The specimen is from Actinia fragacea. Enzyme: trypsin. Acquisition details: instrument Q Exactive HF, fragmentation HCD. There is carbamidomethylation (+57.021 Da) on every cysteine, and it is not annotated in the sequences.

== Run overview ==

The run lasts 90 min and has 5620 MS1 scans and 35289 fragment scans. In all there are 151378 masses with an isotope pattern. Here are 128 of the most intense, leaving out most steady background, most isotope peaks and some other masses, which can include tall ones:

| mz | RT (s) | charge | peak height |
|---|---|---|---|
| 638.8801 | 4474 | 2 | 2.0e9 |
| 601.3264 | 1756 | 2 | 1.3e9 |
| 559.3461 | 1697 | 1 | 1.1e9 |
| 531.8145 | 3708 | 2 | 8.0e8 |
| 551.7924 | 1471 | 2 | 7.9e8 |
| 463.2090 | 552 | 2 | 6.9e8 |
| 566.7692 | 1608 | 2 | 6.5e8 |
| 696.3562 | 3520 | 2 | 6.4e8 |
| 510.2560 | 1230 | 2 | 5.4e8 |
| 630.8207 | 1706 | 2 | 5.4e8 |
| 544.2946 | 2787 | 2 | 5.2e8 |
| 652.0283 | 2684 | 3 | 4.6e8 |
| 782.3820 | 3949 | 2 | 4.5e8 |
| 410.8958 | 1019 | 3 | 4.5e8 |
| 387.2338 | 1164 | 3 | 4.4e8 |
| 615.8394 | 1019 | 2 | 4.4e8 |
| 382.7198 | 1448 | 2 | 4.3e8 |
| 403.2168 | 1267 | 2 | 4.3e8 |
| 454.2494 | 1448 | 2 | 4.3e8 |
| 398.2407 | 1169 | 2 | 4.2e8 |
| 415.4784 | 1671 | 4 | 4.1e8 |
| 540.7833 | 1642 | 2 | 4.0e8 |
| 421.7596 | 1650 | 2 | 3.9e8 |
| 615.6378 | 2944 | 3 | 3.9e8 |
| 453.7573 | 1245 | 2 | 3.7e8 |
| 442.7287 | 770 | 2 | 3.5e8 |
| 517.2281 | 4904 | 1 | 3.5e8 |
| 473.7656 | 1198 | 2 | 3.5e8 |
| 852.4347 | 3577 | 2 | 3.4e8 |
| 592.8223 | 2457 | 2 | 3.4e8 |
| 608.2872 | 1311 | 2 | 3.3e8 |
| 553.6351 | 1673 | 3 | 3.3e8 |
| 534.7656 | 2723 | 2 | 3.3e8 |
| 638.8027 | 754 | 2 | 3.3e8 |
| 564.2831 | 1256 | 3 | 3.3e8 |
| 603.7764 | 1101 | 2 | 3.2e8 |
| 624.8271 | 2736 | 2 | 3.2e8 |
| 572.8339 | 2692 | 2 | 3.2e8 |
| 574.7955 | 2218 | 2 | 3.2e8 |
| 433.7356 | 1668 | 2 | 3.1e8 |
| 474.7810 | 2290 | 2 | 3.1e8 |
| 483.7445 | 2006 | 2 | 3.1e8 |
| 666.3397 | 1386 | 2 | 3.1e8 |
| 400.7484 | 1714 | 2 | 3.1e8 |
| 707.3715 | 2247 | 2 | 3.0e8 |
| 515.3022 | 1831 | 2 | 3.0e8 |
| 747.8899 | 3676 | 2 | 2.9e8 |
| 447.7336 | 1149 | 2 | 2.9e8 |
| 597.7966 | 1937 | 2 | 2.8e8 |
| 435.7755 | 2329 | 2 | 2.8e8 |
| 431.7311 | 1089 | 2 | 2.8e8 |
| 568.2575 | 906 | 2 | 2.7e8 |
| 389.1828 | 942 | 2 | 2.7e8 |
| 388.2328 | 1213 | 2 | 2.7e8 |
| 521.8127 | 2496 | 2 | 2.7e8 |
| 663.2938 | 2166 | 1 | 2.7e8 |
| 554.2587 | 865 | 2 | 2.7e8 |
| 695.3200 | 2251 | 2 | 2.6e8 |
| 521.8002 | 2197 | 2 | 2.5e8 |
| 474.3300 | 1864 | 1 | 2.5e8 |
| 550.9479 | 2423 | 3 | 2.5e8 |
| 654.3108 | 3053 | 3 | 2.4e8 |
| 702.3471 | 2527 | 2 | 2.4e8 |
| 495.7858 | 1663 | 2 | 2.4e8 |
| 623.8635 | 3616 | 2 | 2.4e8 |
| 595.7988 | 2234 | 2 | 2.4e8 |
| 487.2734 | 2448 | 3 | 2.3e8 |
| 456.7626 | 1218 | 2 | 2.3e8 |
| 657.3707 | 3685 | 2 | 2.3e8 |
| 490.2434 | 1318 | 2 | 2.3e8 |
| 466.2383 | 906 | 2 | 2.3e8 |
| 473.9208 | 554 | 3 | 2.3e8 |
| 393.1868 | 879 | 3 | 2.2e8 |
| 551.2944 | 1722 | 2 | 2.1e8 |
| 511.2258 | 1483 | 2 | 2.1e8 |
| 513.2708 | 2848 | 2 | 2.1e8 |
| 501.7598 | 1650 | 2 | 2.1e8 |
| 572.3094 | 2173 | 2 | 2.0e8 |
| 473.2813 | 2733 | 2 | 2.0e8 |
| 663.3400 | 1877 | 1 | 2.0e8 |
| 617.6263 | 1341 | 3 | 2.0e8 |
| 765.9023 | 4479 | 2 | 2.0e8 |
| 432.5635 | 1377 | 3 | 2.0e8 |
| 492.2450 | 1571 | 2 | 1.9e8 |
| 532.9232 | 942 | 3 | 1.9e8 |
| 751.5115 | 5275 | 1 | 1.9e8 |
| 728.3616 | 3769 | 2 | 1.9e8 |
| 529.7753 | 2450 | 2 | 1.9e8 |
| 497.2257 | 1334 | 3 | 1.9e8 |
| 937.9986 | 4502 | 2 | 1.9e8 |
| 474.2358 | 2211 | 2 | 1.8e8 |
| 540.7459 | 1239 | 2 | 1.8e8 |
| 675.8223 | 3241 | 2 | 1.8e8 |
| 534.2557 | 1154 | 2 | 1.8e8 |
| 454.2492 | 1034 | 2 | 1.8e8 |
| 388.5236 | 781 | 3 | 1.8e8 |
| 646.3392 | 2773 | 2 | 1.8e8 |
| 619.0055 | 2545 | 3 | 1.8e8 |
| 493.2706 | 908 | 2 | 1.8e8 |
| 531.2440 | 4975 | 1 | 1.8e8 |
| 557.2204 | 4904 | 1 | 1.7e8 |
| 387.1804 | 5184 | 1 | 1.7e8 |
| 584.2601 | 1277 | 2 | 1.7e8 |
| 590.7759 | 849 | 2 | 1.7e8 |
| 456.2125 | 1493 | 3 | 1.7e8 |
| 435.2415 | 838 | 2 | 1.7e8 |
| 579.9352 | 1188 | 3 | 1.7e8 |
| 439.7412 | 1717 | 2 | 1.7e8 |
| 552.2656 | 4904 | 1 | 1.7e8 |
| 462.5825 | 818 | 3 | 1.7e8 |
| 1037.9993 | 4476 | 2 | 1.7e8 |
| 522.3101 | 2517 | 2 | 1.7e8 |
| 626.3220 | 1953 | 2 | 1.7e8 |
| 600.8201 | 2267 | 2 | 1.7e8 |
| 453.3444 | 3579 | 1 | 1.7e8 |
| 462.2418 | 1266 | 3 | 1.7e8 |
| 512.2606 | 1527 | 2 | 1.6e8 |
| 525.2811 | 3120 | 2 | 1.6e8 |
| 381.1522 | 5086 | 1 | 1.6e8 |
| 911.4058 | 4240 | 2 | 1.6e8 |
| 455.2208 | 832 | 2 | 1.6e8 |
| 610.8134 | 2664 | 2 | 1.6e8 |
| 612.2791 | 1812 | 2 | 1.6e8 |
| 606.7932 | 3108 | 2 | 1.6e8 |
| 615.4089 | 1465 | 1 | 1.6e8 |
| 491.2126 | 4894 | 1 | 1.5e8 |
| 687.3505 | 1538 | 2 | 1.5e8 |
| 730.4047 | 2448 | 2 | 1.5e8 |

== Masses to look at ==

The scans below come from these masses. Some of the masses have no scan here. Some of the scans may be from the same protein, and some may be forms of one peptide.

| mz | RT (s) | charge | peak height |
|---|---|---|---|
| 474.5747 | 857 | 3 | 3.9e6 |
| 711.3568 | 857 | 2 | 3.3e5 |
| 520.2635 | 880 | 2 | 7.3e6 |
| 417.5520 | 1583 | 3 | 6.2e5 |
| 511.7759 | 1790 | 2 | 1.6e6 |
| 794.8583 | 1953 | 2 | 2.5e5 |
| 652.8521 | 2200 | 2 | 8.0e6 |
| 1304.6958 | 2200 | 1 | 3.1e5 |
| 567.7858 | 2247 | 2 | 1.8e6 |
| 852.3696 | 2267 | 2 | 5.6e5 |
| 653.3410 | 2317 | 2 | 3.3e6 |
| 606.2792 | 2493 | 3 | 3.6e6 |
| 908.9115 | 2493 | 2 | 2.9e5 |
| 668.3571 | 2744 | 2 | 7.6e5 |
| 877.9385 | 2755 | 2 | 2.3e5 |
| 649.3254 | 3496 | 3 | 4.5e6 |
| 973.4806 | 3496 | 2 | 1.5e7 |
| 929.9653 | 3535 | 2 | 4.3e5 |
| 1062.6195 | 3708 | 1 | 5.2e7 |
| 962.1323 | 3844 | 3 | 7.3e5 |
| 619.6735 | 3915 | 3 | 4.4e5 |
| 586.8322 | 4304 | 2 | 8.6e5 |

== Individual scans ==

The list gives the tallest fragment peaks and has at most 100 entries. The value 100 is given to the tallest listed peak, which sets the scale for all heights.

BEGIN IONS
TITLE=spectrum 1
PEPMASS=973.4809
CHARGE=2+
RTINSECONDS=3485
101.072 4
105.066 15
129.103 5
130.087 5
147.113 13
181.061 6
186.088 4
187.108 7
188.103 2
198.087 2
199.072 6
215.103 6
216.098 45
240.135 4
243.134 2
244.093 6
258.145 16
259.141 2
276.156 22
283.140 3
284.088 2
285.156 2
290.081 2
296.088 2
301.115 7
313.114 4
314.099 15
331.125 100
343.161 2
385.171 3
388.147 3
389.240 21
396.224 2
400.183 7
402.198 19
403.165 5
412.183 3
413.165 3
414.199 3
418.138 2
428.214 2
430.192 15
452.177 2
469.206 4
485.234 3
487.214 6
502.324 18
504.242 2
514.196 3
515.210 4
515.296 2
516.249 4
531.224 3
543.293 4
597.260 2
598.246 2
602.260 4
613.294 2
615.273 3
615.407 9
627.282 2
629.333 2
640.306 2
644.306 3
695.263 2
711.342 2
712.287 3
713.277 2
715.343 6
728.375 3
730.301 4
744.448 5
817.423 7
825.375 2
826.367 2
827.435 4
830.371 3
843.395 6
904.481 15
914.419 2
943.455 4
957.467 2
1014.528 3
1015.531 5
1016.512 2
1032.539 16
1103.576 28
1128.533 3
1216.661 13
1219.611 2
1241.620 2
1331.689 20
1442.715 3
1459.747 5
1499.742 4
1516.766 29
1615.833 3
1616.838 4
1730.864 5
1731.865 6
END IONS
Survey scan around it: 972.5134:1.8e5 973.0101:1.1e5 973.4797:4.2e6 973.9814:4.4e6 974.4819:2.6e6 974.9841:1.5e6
Leading candidate: SQDVGQDLAQCELLIEK (99%)
Source protein: Spectrin beta chain (LOC116290061, A0A6P8HCV3, Actinia tenebrosa)
Explained peaks: 147.11 y1 | 276.16 y2 | 389.24 y3 | 502.32 y4 | 615.41 y5 | 744.45 y6 | 904.48 y7 | 1032.54 y8 | 1103.58 y9 | 1216.66 y10 | 1331.69 y11 | 1459.75 y12 | 1516.77 y13 | 1615.83 y14 | 1730.86 y15 | 216.10 b2 | 331.13 b3 | 430.19 b4 | 487.21 b5 | 615.27 b6 | 730.30 b7 | 914.42 b9 | 129.10 y1-H2O | 130.09 y1-NH3 | 258.15 y2-H2O | 1014.53 y8-H2O | 1442.72 y12-NH3 | 1499.74 y13-NH3 | 198.09 b2-H2O | 199.07 b2-NH3 | 313.11 b3-H2O | 314.10 b3-NH3 | 412.18 b4-H2O | 413.17 b4-NH3 | 469.21 b5-H2O | 597.26 b6-H2O | 598.25 b6-NH3 | 712.29 b7-H2O | 713.28 b7-NH3 | 825.38 b8-H2O | 188.10 a2 | 402.20 a4 | 186.09 internal GQ | 187.11 internal DV-CO | 215.10 internal DV | 243.13 internal EL | 244.09 internal QD | 285.16 internal VGQ | 290.08 internal CE | 301.12 internal GQD | 343.16 internal QDV | 400.18 internal QDVG | 403.17 internal CEL | 414.20 internal GQDL | 418.14 internal QCE | 428.21 internal QDLA | 516.25 internal CELL | 531.22 internal QCEL | 101.07 imm. Q | 1616.84 y14+i | 1731.87 y15+i

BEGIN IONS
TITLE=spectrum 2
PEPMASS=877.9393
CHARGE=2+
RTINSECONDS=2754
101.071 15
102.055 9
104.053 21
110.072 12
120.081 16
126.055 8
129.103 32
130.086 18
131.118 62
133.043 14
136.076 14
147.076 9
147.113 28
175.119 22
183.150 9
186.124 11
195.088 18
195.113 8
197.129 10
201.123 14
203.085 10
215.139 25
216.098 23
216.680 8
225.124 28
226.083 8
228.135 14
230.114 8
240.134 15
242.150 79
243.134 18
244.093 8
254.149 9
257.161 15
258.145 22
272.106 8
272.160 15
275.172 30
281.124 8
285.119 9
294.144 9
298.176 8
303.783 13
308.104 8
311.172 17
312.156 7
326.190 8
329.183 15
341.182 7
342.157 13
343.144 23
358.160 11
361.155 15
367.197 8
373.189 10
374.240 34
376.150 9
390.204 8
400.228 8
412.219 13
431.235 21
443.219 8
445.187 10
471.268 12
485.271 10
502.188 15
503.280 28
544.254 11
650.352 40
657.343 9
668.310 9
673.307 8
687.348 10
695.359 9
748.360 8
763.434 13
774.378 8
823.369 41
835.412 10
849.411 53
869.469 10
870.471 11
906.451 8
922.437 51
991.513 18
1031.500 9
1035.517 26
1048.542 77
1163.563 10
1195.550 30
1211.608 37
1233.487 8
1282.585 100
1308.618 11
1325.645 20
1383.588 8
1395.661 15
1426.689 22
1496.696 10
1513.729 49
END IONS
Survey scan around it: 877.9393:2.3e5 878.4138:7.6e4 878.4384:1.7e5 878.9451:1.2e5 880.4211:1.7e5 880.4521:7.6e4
Leading candidate: LQSTNYGNNLFEVQK (99%)
Source protein: Spectrin beta chain (LOC116290061, A0A6P8HCV3, Actinia tenebrosa)
Explained peaks: 147.11 y1 | 275.17 y2 | 374.24 y3 | 503.28 y4 | 650.35 y5 | 763.43 y6 | 991.51 y8 | 1048.54 y9 | 1211.61 y10 | 1325.65 y11 | 1426.69 y12 | 1513.73 y13 | 242.15 b2 | 329.18 b3 | 129.10 y1-H2O | 130.09 y1-NH3 | 257.16 y2-H2O | 258.15 y2-NH3 | 485.27 y4-H2O | 1308.62 y11-NH3 | 1496.70 y13-NH3 | 748.36 y13-H2O²⁺ | 225.12 b2-NH3 | 311.17 b3-H2O | 312.16 b3-NH3 | 412.22 b4-H2O | 390.20 internal LFE | 101.07 imm. Q | 102.06 imm. E | 120.08 imm. F | 136.08 imm. Y

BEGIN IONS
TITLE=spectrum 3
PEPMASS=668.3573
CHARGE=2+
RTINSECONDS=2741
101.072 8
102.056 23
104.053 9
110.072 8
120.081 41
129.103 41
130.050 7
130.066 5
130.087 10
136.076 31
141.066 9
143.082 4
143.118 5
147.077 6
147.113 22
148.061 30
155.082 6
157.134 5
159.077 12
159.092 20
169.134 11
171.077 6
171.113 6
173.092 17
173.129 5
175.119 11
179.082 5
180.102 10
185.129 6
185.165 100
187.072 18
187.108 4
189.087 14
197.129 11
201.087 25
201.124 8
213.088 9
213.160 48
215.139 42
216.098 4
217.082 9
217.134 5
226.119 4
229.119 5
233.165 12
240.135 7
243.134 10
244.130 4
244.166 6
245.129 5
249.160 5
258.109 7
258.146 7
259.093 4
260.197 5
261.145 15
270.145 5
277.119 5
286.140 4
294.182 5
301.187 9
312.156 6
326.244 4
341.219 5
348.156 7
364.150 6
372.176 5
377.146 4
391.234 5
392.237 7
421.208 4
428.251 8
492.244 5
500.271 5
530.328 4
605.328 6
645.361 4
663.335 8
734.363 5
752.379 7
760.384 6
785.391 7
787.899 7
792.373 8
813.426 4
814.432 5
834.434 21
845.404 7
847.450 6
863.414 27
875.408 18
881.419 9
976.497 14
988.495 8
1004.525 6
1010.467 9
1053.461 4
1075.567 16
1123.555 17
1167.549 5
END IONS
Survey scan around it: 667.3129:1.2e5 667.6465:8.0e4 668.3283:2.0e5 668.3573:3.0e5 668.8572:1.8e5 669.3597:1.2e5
Leading candidate: VILEEKYEALE (99%)
Source protein: Spectrin beta chain (LOC116290061, A0A6P8HCV3, Actinia tenebrosa)
Explained peaks: 148.06 y1 | 261.15 y2 | 752.38 y6 | 881.42 y7 | 1010.47 y8 | 1123.56 y9 | 213.16 b2 | 326.24 b3 | 1004.53 b8 | 1075.57 b9 | 130.05 y1-H2O | 243.13 y2-H2O | 863.41 y7-H2O | 185.17 a2 | 364.15 internal YEA | 372.18 internal LEE | 421.21 internal EKY | 492.24 internal KYEA | 500.27 internal LEEK | 102.06 imm. E | 136.08 imm. Y

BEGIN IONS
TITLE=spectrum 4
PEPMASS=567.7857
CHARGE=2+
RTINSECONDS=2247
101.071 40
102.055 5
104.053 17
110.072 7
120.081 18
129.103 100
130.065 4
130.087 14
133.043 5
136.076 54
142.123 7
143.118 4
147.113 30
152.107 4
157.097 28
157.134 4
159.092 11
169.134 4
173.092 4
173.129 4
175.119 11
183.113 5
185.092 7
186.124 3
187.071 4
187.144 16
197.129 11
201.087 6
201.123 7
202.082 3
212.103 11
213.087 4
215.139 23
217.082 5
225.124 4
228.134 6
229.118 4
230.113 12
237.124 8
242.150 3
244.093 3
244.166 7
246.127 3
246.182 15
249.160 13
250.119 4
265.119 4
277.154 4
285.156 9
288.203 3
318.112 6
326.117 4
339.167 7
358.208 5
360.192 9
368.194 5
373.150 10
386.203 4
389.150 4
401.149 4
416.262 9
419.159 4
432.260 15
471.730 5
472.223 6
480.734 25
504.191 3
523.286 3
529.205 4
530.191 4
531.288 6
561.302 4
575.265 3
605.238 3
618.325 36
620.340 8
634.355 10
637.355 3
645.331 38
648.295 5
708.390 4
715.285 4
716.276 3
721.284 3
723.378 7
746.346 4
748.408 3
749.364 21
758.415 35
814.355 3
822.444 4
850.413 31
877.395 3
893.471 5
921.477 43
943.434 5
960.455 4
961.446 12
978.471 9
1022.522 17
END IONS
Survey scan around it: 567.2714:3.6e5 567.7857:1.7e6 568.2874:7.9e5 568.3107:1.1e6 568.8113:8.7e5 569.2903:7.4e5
Leading candidate: GVQTMGEWVK (99%)
Source protein: Spectrin beta chain (LOC116290061, A0A6P8HCV3, Actinia tenebrosa)
Explained peaks: 147.11 y1 | 246.18 y2 | 432.26 y3 | 561.30 y4 | 618.33 y5 | 749.36 y6 | 850.41 y7 | 978.47 y8 | 157.10 b2 | 285.16 b3 | 386.20 b4 | 130.09 y1-NH3 | 960.46 y8-H2O | 961.45 y8-NH3 | 480.73 y8-H2O²⁺ | 368.19 b4-H2O | 129.10 a2 | 358.21 a4 | 318.11 internal MGE | 373.15 internal GEW | 419.16 internal TMGE | 504.19 internal MGEW | 101.07 imm. Q | 102.06 imm. E | 104.05 imm. M | 159.09 imm. W

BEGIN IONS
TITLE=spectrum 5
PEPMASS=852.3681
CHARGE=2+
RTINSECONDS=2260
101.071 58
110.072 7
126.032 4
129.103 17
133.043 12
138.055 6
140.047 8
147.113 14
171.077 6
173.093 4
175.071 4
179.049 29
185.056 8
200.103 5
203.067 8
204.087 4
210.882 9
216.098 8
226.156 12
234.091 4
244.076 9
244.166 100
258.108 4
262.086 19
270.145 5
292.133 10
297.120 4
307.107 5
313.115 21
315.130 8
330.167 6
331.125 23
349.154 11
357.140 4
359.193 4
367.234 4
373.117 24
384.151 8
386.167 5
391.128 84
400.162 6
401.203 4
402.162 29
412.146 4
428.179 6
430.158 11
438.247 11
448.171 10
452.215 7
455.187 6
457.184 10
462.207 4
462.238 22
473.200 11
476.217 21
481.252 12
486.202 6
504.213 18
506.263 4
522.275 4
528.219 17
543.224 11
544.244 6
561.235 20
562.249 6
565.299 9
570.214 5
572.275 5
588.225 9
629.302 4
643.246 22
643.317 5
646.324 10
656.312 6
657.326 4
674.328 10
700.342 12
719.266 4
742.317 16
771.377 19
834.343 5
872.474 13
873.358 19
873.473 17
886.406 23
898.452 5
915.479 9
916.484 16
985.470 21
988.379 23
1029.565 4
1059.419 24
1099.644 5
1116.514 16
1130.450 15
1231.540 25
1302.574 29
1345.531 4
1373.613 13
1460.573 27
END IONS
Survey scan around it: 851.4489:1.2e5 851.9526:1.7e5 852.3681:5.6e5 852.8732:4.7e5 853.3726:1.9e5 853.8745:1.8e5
Leading candidate: DSQAADMVDAGHFDPK (99%)
Source protein: Spectrin beta chain (LOC116290061, A0A6P8HCV3, Actinia tenebrosa)
Explained peaks: 147.11 y1 | 244.17 y2 | 359.19 y3 | 506.26 y4 | 643.32 y5 | 700.34 y6 | 771.38 y7 | 886.41 y8 | 985.47 y9 | 1116.51 y10 | 1231.54 y11 | 1302.57 y12 | 1373.61 y13 | 203.07 b2 | 331.13 b3 | 402.16 b4 | 473.20 b5 | 588.23 b6 | 719.27 b7 | 1460.57 b14 | 129.10 y1-H2O | 226.16 y2-H2O | 185.06 b2-H2O | 313.12 b3-H2O | 384.15 b4-H2O | 455.19 b5-H2O | 570.21 b6-H2O | 175.07 a2 | 258.11 internal AAD | 386.17 internal QAAD | 400.16 internal HFD | 457.18 internal GHFD | 101.07 imm. Q | 110.07 imm. H

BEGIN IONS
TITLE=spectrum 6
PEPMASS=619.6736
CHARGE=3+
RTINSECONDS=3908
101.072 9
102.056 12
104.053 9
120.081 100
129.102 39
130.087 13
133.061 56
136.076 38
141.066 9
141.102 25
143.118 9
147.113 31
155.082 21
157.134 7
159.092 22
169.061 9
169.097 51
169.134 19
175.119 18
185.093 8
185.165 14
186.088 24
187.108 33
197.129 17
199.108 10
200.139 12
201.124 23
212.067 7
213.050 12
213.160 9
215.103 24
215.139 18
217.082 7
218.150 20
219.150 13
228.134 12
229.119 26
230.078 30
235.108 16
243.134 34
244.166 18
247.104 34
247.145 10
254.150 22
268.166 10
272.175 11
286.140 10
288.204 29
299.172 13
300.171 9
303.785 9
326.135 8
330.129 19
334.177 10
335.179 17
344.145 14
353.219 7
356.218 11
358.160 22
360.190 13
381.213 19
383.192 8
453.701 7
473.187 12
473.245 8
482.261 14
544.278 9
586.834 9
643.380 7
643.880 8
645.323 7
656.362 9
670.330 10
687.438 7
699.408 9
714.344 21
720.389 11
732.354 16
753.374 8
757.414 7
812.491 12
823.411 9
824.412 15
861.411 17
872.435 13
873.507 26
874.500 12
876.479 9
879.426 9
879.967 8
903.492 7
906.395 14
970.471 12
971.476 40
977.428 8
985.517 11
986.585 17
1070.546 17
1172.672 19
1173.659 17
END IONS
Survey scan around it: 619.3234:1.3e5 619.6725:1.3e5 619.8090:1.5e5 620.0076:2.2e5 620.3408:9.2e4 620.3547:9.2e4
Leading candidate: VDDLELWIADKEVIAK (99%)
Source protein: Spectrin beta chain (LOC116290061, A0A6P8HCV3, Actinia tenebrosa)
Explained peaks: 147.11 y1 | 218.15 y2 | 687.44 y6 | 873.51 y8 | 986.59 y9 | 1172.67 y10 | 586.83 y10²⁺ | 643.38 y11²⁺ | 215.10 b2 | 330.13 b3 | 714.34 b12²⁺ | 129.10 y1-H2O | 130.09 y1-NH3 | 200.14 y2-H2O | 201.12 y2-NH3 | 187.11 a2 | 102.06 imm. E | 159.09 imm. W | 643.88 y11²⁺+i

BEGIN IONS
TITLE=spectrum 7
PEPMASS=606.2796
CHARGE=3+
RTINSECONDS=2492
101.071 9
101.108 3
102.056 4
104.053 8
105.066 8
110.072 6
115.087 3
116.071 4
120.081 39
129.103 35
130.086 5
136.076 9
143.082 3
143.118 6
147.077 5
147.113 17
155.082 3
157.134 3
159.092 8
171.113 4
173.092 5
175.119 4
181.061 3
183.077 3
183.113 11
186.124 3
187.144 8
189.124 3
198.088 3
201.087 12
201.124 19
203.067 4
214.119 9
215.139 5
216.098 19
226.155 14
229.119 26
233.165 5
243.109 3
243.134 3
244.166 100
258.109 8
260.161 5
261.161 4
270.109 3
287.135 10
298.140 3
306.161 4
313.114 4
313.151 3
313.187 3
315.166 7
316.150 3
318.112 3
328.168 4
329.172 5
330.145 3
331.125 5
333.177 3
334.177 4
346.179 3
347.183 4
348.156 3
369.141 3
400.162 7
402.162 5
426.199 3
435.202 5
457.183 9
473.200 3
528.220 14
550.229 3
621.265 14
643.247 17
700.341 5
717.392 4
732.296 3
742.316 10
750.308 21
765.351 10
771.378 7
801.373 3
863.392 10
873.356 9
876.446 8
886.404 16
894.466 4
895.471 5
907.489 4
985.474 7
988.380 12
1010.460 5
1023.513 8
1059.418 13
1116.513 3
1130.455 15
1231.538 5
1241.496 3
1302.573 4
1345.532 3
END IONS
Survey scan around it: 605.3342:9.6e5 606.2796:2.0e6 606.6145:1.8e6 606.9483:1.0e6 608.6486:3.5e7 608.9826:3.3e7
Relative to scan 5, this peptide measures about 113.10 Da heavier. Shared peaks include scan 5's y2, y6, y7, y8, y9, y10, y11 and y12.
Leading candidate: LDSQAADMVDAGHFDPK (99%)
Source protein: Spectrin beta chain (LOC116290061, A0A6P8HCV3, Actinia tenebrosa)
Explained peaks: 147.11 y1 | 244.17 y2 | 700.34 y6 | 771.38 y7 | 886.40 y8 | 985.47 y9 | 1116.51 y10 | 1231.54 y11 | 1302.57 y12 | 229.12 b2 | 316.15 b3 | 129.10 y1-H2O | 130.09 y1-NH3 | 226.16 y2-H2O | 298.14 b3-H2O | 426.20 b4-H2O | 201.12 a2 | 258.11 internal AAD | 287.14 internal SQA | 313.11 internal DSQ-H2O | 318.11 internal ADM | 331.13 internal DSQ | 400.16 internal HFD | 402.16 internal DSQA | 457.18 internal GHFD | 101.07 imm. Q | 101.11 imm. K | 104.05 imm. M | 110.07 imm. H | 120.08 imm. F

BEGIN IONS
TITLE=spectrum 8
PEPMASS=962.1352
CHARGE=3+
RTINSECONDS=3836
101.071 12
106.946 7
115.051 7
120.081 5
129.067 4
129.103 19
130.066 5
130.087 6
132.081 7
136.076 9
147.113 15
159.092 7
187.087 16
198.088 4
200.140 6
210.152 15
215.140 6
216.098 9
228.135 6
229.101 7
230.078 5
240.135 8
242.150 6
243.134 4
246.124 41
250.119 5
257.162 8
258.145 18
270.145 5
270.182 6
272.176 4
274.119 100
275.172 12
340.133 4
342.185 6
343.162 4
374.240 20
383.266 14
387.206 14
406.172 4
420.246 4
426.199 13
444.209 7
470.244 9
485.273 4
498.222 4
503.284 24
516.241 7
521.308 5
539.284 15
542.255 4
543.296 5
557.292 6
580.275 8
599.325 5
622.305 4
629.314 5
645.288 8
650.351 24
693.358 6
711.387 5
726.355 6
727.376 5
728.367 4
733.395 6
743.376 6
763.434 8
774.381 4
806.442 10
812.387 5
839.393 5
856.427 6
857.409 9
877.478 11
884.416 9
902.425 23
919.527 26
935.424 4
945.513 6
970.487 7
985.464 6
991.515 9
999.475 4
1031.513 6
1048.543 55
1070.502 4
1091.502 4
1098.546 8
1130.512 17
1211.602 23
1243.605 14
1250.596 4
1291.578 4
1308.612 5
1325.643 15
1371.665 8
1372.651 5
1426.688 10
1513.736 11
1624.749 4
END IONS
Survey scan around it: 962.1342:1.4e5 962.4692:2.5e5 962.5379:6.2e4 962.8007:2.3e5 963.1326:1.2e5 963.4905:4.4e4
Against scan 2, this peptide measures about 1129.52 Da heavier. Shared peaks include scan 2's y5, y6, y8, y9, y10, y11, y12 and y13. Moved by the same mass: that scan's b2 to 1371.67 (b11 here).
Leading candidate: SWIEEKEPMLQSTNYGNNLFEVQK (99%)
Source protein: Spectrin beta chain (LOC116290061, A0A6P8HCV3, Actinia tenebrosa)
Explained peaks: 147.11 y1 | 275.17 y2 | 374.24 y3 | 503.28 y4 | 650.35 y5 | 763.43 y6 | 877.48 y7 | 991.52 y8 | 1048.54 y9 | 1211.60 y10 | 1325.64 y11 | 1426.69 y12 | 1513.74 y13 | 274.12 b2 | 387.21 b3 | 516.24 b4 | 645.29 b5 | 902.43 b7 | 999.48 b8 | 1130.51 b9 | 1243.61 b10 | 622.31 b10²⁺ | 1371.67 b11 | 129.10 y1-H2O | 130.09 y1-NH3 | 257.16 y2-H2O | 258.15 y2-NH3 | 485.27 y4-H2O | 1031.51 y9-NH3 | 1308.61 y11-NH3 | 1624.75 y14-NH3 | 812.39 y14-H2O²⁺ | 884.42 b7-H2O | 246.12 a2 | 198.09 internal QS-H2O | 200.14 internal NL-CO | 215.14 internal IE-CO | 216.10 internal QS | 228.14 internal NL | 229.10 internal PM | 242.15 internal LQ | 243.13 internal IE | 342.19 internal PML | 470.24 internal PMLQ | 101.07 imm. Q | 120.08 imm. F | 136.08 imm. Y | 159.09 imm. W

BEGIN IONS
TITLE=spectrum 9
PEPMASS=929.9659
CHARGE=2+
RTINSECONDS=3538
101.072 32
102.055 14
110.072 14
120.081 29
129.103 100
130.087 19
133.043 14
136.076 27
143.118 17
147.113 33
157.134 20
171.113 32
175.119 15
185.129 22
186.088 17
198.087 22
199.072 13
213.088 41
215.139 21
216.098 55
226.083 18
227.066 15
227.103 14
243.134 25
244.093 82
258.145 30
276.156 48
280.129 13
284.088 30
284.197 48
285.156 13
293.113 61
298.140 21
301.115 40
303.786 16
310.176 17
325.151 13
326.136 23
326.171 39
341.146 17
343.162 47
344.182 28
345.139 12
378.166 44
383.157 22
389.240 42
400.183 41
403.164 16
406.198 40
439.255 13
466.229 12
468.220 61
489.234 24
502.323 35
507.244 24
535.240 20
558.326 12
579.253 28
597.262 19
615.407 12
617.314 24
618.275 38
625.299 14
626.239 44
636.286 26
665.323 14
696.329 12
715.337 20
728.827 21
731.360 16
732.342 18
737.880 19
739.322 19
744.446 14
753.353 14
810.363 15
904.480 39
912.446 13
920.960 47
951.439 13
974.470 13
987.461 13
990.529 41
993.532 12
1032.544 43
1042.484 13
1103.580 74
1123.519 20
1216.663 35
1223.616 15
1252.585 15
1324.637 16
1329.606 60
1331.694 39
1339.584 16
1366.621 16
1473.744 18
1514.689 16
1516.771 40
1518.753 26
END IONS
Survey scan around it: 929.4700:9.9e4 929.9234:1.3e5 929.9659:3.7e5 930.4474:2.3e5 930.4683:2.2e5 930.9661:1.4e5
Against scan 1, this peptide measures about 87.03 Da lighter. The peaks in common include scan 1's y5, y6, y7, y8, y9, y10, y11 and y13. Moved by the same mass: that scan's b3 to 244.09 (b2 here), b4 to 343.16 (b3 here), b5 to 400.18 (b4 here).
Leading candidate: QDVGQDLAQCELLIEK (99%)
Source protein: Spectrin beta chain (LOC116290061, A0A6P8HCV3, Actinia tenebrosa)
Explained peaks: 147.11 y1 | 276.16 y2 | 389.24 y3 | 502.32 y4 | 615.41 y5 | 744.45 y6 | 904.48 y7 | 1032.54 y8 | 1103.58 y9 | 1216.66 y10 | 1331.69 y11 | 1516.77 y13 | 244.09 b2 | 343.16 b3 | 400.18 b4 | 129.10 y1-H2O | 130.09 y1-NH3 | 258.15 y2-H2O | 226.08 b2-H2O | 227.07 b2-NH3 | 325.15 b3-H2O | 326.14 b3-NH3 | 383.16 b4-NH3 | 626.24 b6-NH3 | 739.32 b7-NH3 | 810.36 b8-NH3 | 101.07 a1 | 216.10 a2 | 920.96 precursor-H2O²⁺ | 285.16 internal VGQ | 301.12 internal GQD | 403.16 internal CEL | 102.06 imm. E | 133.04 imm. C(cam)

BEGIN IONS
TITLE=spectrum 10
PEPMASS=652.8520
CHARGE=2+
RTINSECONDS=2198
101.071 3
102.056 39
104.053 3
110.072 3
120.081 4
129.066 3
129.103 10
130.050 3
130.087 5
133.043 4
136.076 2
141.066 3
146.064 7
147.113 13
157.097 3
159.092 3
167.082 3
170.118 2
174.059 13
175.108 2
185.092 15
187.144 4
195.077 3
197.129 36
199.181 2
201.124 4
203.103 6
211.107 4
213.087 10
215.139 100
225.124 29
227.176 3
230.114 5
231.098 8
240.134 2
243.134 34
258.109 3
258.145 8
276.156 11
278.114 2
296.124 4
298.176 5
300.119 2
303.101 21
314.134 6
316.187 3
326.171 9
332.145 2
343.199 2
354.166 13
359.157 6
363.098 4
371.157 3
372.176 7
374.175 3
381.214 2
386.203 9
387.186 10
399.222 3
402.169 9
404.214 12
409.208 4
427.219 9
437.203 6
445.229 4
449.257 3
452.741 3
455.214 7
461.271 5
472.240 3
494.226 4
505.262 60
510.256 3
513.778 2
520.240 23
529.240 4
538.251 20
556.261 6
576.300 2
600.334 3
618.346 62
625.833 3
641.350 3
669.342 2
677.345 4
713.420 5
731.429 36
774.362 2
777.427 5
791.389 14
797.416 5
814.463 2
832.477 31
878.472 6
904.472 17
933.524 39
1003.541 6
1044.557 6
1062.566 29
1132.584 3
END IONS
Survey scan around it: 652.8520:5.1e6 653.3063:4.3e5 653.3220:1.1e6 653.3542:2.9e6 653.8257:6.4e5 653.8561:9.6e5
Leading candidate: ELETTIITQEK (99%)
Source protein: Spectrin beta chain (LOC116290061, A0A6P8HCV3, Actinia tenebrosa)
Explained peaks: 147.11 y1 | 276.16 y2 | 404.21 y3 | 505.26 y4 | 618.35 y5 | 731.43 y6 | 832.48 y7 | 933.52 y8 | 1062.57 y9 | 243.13 b2 | 372.18 b3 | 129.10 y1-H2O | 130.09 y1-NH3 | 258.15 y2-H2O | 386.20 y3-H2O | 387.19 y3-NH3 | 600.33 y5-H2O | 713.42 y6-H2O | 814.46 y7-H2O | 1044.56 y9-H2O | 225.12 b2-H2O | 354.17 b3-H2O | 455.21 b4-H2O | 556.26 b5-H2O | 669.34 b6-H2O | 102.06 a1 | 215.14 a2 | 175.11 internal TT-CO | 185.09 internal TT-H2O | 199.18 internal II-CO | 203.10 internal TT | 213.09 internal ET-H2O | 227.18 internal II | 230.11 internal TQ | 231.10 internal ET | 258.11 internal QE | 298.18 internal TTI-H2O | 314.13 internal ETT-H2O | 316.19 internal TTI | 332.15 internal ETT | 343.20 internal ITQ | 359.16 internal TQE | 445.23 internal LETT | 472.24 internal ITQE | 101.07 imm. Q

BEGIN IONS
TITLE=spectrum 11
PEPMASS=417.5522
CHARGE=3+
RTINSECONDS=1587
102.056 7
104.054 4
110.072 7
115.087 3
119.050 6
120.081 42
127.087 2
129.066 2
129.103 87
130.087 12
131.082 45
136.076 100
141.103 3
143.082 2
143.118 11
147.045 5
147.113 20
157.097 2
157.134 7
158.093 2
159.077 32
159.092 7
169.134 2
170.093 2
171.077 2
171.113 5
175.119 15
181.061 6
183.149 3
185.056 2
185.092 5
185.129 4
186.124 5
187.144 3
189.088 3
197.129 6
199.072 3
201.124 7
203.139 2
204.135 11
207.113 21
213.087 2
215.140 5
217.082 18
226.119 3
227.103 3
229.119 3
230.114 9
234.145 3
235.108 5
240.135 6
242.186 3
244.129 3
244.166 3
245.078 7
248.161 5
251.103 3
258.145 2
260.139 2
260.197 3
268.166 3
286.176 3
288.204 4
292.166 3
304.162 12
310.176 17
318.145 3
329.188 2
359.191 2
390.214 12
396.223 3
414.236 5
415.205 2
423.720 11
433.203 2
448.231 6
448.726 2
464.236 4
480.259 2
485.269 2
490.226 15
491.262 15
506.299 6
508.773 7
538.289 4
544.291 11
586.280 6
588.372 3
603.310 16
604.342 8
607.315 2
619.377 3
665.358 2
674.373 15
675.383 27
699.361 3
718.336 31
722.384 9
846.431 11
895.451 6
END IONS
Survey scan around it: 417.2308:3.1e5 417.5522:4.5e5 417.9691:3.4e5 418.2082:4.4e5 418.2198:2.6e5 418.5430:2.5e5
Leading candidate: YAGLKDLGEER (99%)
Source protein: Spectrin beta chain (LOC116290061, A0A6P8HCV3, Actinia tenebrosa)
Explained peaks: 175.12 y1 | 304.16 y2 | 433.20 y3 | 490.23 y4 | 603.31 y5 | 718.34 y6 | 846.43 y7 | 423.72 y7²⁺ | 480.26 y8²⁺ | 508.77 y9²⁺ | 544.29 y10²⁺ | 235.11 b2 | 158.09 y1-NH3 | 586.28 y5-NH3 | 415.21 y7-NH3²⁺ | 207.11 a2 | 414.24 internal GLKD | 102.06 imm. E | 136.08 imm. Y

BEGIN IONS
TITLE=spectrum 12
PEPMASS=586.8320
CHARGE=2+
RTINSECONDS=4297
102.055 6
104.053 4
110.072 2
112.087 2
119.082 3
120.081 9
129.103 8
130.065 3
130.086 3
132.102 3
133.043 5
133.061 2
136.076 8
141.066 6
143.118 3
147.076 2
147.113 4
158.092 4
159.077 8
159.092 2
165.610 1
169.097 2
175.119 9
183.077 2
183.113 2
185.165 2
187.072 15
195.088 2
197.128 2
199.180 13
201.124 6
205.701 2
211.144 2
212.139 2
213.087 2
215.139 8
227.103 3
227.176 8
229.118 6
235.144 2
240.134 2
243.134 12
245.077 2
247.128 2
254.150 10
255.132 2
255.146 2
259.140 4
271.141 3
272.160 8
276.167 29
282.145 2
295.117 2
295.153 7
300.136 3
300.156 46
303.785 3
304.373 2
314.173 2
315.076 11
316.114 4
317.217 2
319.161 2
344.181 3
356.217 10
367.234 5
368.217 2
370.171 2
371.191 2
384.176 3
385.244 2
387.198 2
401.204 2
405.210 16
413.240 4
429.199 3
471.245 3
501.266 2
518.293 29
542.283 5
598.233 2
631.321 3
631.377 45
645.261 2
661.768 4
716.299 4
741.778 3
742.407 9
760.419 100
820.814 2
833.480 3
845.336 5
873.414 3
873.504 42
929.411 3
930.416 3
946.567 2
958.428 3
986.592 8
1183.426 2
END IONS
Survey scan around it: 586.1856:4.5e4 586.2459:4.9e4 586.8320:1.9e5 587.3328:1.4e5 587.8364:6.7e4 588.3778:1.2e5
Leading candidate: ADLLELIETR (99%)
Source protein: Spectrin beta chain (LOC116290061, A0A6P8HCV3, Actinia tenebrosa)
Explained peaks: 175.12 y1 | 276.17 y2 | 405.21 y3 | 518.29 y4 | 631.38 y5 | 760.42 y6 | 873.50 y7 | 986.59 y8 | 187.07 b2 | 300.16 b3 | 413.24 b4 | 542.28 b5 | 158.09 y1-NH3 | 259.14 y2-NH3 | 387.20 y3-H2O | 501.27 y4-NH3 | 742.41 y6-H2O | 282.15 b3-H2O | 159.08 a2 | 272.16 a3 | 385.24 a4 | 199.18 internal LL-CO | 201.12 internal DL-CO | 215.14 internal LE-CO | 227.18 internal LL | 229.12 internal DL | 243.13 internal LE | 344.18 internal IET | 356.22 internal LLE | 471.25 internal DLLE | 102.06 imm. E | 112.09 imm. R-NH3

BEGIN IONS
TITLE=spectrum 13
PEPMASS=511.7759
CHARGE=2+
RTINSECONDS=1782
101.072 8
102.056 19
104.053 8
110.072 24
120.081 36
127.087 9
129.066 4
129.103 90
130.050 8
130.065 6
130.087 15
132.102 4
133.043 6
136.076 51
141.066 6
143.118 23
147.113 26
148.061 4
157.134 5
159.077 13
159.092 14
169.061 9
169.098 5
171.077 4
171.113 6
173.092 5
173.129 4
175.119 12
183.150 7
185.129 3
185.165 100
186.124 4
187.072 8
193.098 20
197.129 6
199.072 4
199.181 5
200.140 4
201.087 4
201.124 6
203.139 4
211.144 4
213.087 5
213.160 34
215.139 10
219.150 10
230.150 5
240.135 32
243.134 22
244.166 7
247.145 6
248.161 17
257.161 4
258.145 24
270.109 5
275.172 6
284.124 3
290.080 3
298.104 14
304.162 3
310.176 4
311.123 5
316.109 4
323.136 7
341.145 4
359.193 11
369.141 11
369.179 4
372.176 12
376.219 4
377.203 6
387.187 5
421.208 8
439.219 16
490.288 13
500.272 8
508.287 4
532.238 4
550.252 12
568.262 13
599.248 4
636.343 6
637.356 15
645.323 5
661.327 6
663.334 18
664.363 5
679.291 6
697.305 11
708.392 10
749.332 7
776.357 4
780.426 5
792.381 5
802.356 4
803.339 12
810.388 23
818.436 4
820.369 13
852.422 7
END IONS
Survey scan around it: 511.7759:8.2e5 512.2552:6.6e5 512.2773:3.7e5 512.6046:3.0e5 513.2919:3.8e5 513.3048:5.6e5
Relative to scan 3, this peptide measures about 313.16 Da lighter. The peaks in common include that scan's b2 and y1. Moved by the same mass: scan 3's y6 to 439.22 (y3 here), y7 to 568.26 (y4 here), y8 to 697.31 (y5 here), y9 to 810.39 (y6 here).
Leading candidate: VILEEKYE (99%)
Source protein: Spectrin beta chain (LOC116290061, A0A6P8HCV3, Actinia tenebrosa)
Explained peaks: 148.06 y1 | 311.12 y2 | 439.22 y3 | 568.26 y4 | 697.31 y5 | 810.39 y6 | 213.16 b2 | 130.05 y1-H2O | 421.21 y3-H2O | 550.25 y4-H2O | 679.29 y5-H2O | 792.38 y6-H2O | 185.17 a2 | 369.18 internal EEK-H2O | 372.18 internal LEE | 387.19 internal EEK | 500.27 internal LEEK | 102.06 imm. E | 136.08 imm. Y

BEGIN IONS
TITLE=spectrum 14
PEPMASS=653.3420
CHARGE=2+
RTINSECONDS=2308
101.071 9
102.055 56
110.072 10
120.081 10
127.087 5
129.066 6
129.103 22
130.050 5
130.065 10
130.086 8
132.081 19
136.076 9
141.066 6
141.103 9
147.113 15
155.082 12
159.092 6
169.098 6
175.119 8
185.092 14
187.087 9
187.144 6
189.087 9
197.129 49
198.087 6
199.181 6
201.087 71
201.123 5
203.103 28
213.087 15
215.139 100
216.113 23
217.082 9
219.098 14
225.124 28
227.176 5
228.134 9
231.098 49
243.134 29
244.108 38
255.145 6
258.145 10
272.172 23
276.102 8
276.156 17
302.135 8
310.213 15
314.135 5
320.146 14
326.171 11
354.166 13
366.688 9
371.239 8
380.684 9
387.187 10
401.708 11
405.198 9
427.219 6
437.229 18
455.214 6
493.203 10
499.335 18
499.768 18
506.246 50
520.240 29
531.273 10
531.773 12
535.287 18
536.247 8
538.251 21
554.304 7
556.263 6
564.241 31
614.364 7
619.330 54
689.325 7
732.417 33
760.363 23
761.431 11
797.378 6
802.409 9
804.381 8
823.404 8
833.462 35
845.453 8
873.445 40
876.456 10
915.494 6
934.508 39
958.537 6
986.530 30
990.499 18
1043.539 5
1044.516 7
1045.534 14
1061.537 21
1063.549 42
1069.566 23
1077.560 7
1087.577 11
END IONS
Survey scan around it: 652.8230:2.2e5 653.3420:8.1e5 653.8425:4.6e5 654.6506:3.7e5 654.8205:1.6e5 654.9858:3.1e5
Relative to scan 10, this peptide measures about 0.98 Da heavier. The peaks in common include scan 10's b2, y1 and y2. Shifted by that mass: scan 10's y3 to 405.20, y4 to 506.25, y5 to 619.33, y6 to 732.42, y7 to 833.46.
Leading candidate: ELETTIITQ(deam)EK (99%)
Source protein: Spectrin beta chain (LOC116290061, A0A6P8HCV3, Actinia tenebrosa)
Explained peaks: 147.11 y1 | 276.16 y2 | 405.20 y3 | 506.25 y4 | 619.33 y5 | 732.42 y6 | 833.46 y7 | 934.51 y8 | 1063.55 y9 | 243.13 b2 | 129.10 y1-H2O | 130.09 y1-NH3 | 258.15 y2-H2O | 387.19 y3-H2O | 1045.53 y9-H2O | 225.12 b2-H2O | 354.17 b3-H2O | 455.21 b4-H2O | 556.26 b5-H2O | 102.06 a1 | 215.14 a2

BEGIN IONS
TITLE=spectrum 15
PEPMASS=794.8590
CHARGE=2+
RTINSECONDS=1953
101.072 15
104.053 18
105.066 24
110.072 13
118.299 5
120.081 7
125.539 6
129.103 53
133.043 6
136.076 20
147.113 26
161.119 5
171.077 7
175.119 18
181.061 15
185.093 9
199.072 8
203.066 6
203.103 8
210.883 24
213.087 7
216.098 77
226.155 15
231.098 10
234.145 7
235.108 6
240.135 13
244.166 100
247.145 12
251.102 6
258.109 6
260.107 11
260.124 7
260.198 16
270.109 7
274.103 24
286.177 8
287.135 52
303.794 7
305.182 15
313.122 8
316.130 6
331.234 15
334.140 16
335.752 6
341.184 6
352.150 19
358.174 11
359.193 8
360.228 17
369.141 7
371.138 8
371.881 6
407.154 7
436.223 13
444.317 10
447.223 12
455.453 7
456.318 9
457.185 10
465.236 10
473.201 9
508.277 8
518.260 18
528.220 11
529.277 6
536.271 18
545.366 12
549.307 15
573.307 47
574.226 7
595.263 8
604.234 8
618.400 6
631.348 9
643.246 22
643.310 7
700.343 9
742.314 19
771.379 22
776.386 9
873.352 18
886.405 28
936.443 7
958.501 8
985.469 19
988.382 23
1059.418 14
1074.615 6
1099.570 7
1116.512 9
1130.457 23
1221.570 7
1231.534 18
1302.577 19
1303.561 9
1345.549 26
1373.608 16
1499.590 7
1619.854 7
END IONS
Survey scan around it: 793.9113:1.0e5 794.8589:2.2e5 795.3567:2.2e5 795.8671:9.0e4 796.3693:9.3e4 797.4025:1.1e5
Relative to scan 5, the neutral mass is about 115.02 Da lighter. Recurring here: that scan's y6, y7, y8, y9, y10, y11, y12 and y13. Moved by the same mass: that scan's b4 to 287.14 (b3 here), b5 to 358.17 (b4 here), b6 to 473.20 (b5 here), b7 to 604.23 (b6 here), b14 to 1345.55 (b13 here).
Leading candidate: SQAADMVDAGHFDPK (99%)
Source protein: Spectrin beta chain (LOC116290061, A0A6P8HCV3, Actinia tenebrosa)
Explained peaks: 147.11 y1 | 244.17 y2 | 359.19 y3 | 700.34 y6 | 771.38 y7 | 886.41 y8 | 985.47 y9 | 1116.51 y10 | 1231.53 y11 | 1302.58 y12 | 1373.61 y13 | 216.10 b2 | 287.14 b3 | 358.17 b4 | 473.20 b5 | 604.23 b6 | 1345.55 b13 | 129.10 y1-H2O | 226.16 y2-H2O | 341.18 y3-H2O | 199.07 b2-NH3 | 270.11 b3-NH3 | 258.11 internal AAD | 457.19 internal GHFD | 101.07 imm. Q | 104.05 imm. M | 110.07 imm. H | 120.08 imm. F

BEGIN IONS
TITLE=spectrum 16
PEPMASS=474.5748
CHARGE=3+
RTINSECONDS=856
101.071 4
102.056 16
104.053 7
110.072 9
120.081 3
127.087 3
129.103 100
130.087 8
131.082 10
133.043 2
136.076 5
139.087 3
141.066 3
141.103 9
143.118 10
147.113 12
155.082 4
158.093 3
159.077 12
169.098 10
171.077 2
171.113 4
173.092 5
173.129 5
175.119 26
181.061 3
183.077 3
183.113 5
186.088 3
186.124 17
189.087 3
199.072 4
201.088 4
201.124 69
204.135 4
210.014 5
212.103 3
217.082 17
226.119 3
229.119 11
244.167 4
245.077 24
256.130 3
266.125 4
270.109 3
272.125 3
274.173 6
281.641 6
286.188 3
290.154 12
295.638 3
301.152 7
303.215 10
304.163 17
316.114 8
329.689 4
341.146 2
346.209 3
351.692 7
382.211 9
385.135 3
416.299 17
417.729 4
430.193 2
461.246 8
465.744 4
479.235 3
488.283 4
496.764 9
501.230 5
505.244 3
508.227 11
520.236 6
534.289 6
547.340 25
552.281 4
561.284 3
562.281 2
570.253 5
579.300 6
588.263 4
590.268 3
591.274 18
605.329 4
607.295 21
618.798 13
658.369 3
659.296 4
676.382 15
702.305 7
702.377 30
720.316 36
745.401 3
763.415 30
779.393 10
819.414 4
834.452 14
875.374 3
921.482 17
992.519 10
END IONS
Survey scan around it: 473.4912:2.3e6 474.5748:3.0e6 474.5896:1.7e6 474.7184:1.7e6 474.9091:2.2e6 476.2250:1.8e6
Leading candidate: GKDEASASEMLKR (99%)
Source protein: Spectrin beta chain (LOC116290061, A0A6P8HCV3, Actinia tenebrosa)
Explained peaks: 175.12 y1 | 303.22 y2 | 416.30 y3 | 547.34 y4 | 274.17 y4²⁺ | 676.38 y5 | 763.42 y6 | 382.21 y6²⁺ | 834.45 y7 | 417.73 y7²⁺ | 921.48 y8 | 461.25 y8²⁺ | 992.52 y9 | 496.76 y9²⁺ | 561.28 y10²⁺ | 618.80 y11²⁺ | 186.12 b2 | 301.15 b3 | 430.19 b4 | 501.23 b5 | 588.26 b6 | 659.30 b7 | 875.37 b9 | 158.09 y1-NH3 | 286.19 y2-NH3 | 658.37 y5-H2O | 329.69 y5-H2O²⁺ | 745.40 y6-H2O | 552.28 y10-H2O²⁺ | 169.10 b2-NH3 | 570.25 b6-H2O | 316.11 internal DEA | 102.06 imm. E | 104.05 imm. M

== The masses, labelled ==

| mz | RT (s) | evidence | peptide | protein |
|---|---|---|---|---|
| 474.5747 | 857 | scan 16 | GKDEASASEMLKR | Spectrin beta chain (A0A6P8HCV3) |
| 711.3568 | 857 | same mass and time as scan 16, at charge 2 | GKDEASASEMLKR | Spectrin beta chain (A0A6P8HCV3) |
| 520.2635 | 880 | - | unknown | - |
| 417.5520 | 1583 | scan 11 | YAGLKDLGEER | Spectrin beta chain (A0A6P8HCV3) |
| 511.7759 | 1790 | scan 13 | VILEEKYE | Spectrin beta chain (A0A6P8HCV3) |
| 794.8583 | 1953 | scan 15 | SQAADMVDAGHFDPK | Spectrin beta chain (A0A6P8HCV3) |
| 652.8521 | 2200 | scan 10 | ELETTIITQEK | Spectrin beta chain (A0A6P8HCV3) |
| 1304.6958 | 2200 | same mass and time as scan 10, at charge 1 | ELETTIITQEK | Spectrin beta chain (A0A6P8HCV3) |
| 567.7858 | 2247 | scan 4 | GVQTMGEWVK | Spectrin beta chain (A0A6P8HCV3) |
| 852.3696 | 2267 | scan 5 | DSQAADMVDAGHFDPK | Spectrin beta chain (A0A6P8HCV3) |
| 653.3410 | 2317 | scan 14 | ELETTIITQ(deam)EK | Spectrin beta chain (A0A6P8HCV3) |
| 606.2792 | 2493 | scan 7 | LDSQAADMVDAGHFDPK | Spectrin beta chain (A0A6P8HCV3) |
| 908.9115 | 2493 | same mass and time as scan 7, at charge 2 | LDSQAADMVDAGHFDPK | Spectrin beta chain (A0A6P8HCV3) |
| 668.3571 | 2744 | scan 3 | VILEEKYEALE | Spectrin beta chain (A0A6P8HCV3) |
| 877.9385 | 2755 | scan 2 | LQSTNYGNNLFEVQK | Spectrin beta chain (A0A6P8HCV3) |
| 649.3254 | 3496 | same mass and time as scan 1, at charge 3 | SQDVGQDLAQCELLIEK | Spectrin beta chain (A0A6P8HCV3) |
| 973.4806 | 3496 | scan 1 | SQDVGQDLAQCELLIEK | Spectrin beta chain (A0A6P8HCV3) |
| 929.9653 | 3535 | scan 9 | QDVGQDLAQCELLIEK | Spectrin beta chain (A0A6P8HCV3) |
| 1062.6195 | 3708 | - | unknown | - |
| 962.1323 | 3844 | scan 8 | SWIEEKEPMLQSTNYGNNLFEVQK | Spectrin beta chain (A0A6P8HCV3) |
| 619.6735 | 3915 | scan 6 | VDDLELWIADKEVIAK | Spectrin beta chain (A0A6P8HCV3) |
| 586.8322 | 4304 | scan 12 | ADLLELIETR | Spectrin beta chain (A0A6P8HCV3) |

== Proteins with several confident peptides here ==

- Scans 1, 2, 3, 4, 5, 6, 7, 8, 9, 10, 11, 12, 13, 14, 15 and 16: 15 peptides of Spectrin beta chain (LOC116290061, A0A6P8HCV3, Actinia tenebrosa). These scans cover residues 1433-1453, 1484-1500, 1507-1517, 1545-1568, 1666-1678, 1725-1735, 1752-1784 and 1833-1842 of its 2363 residues.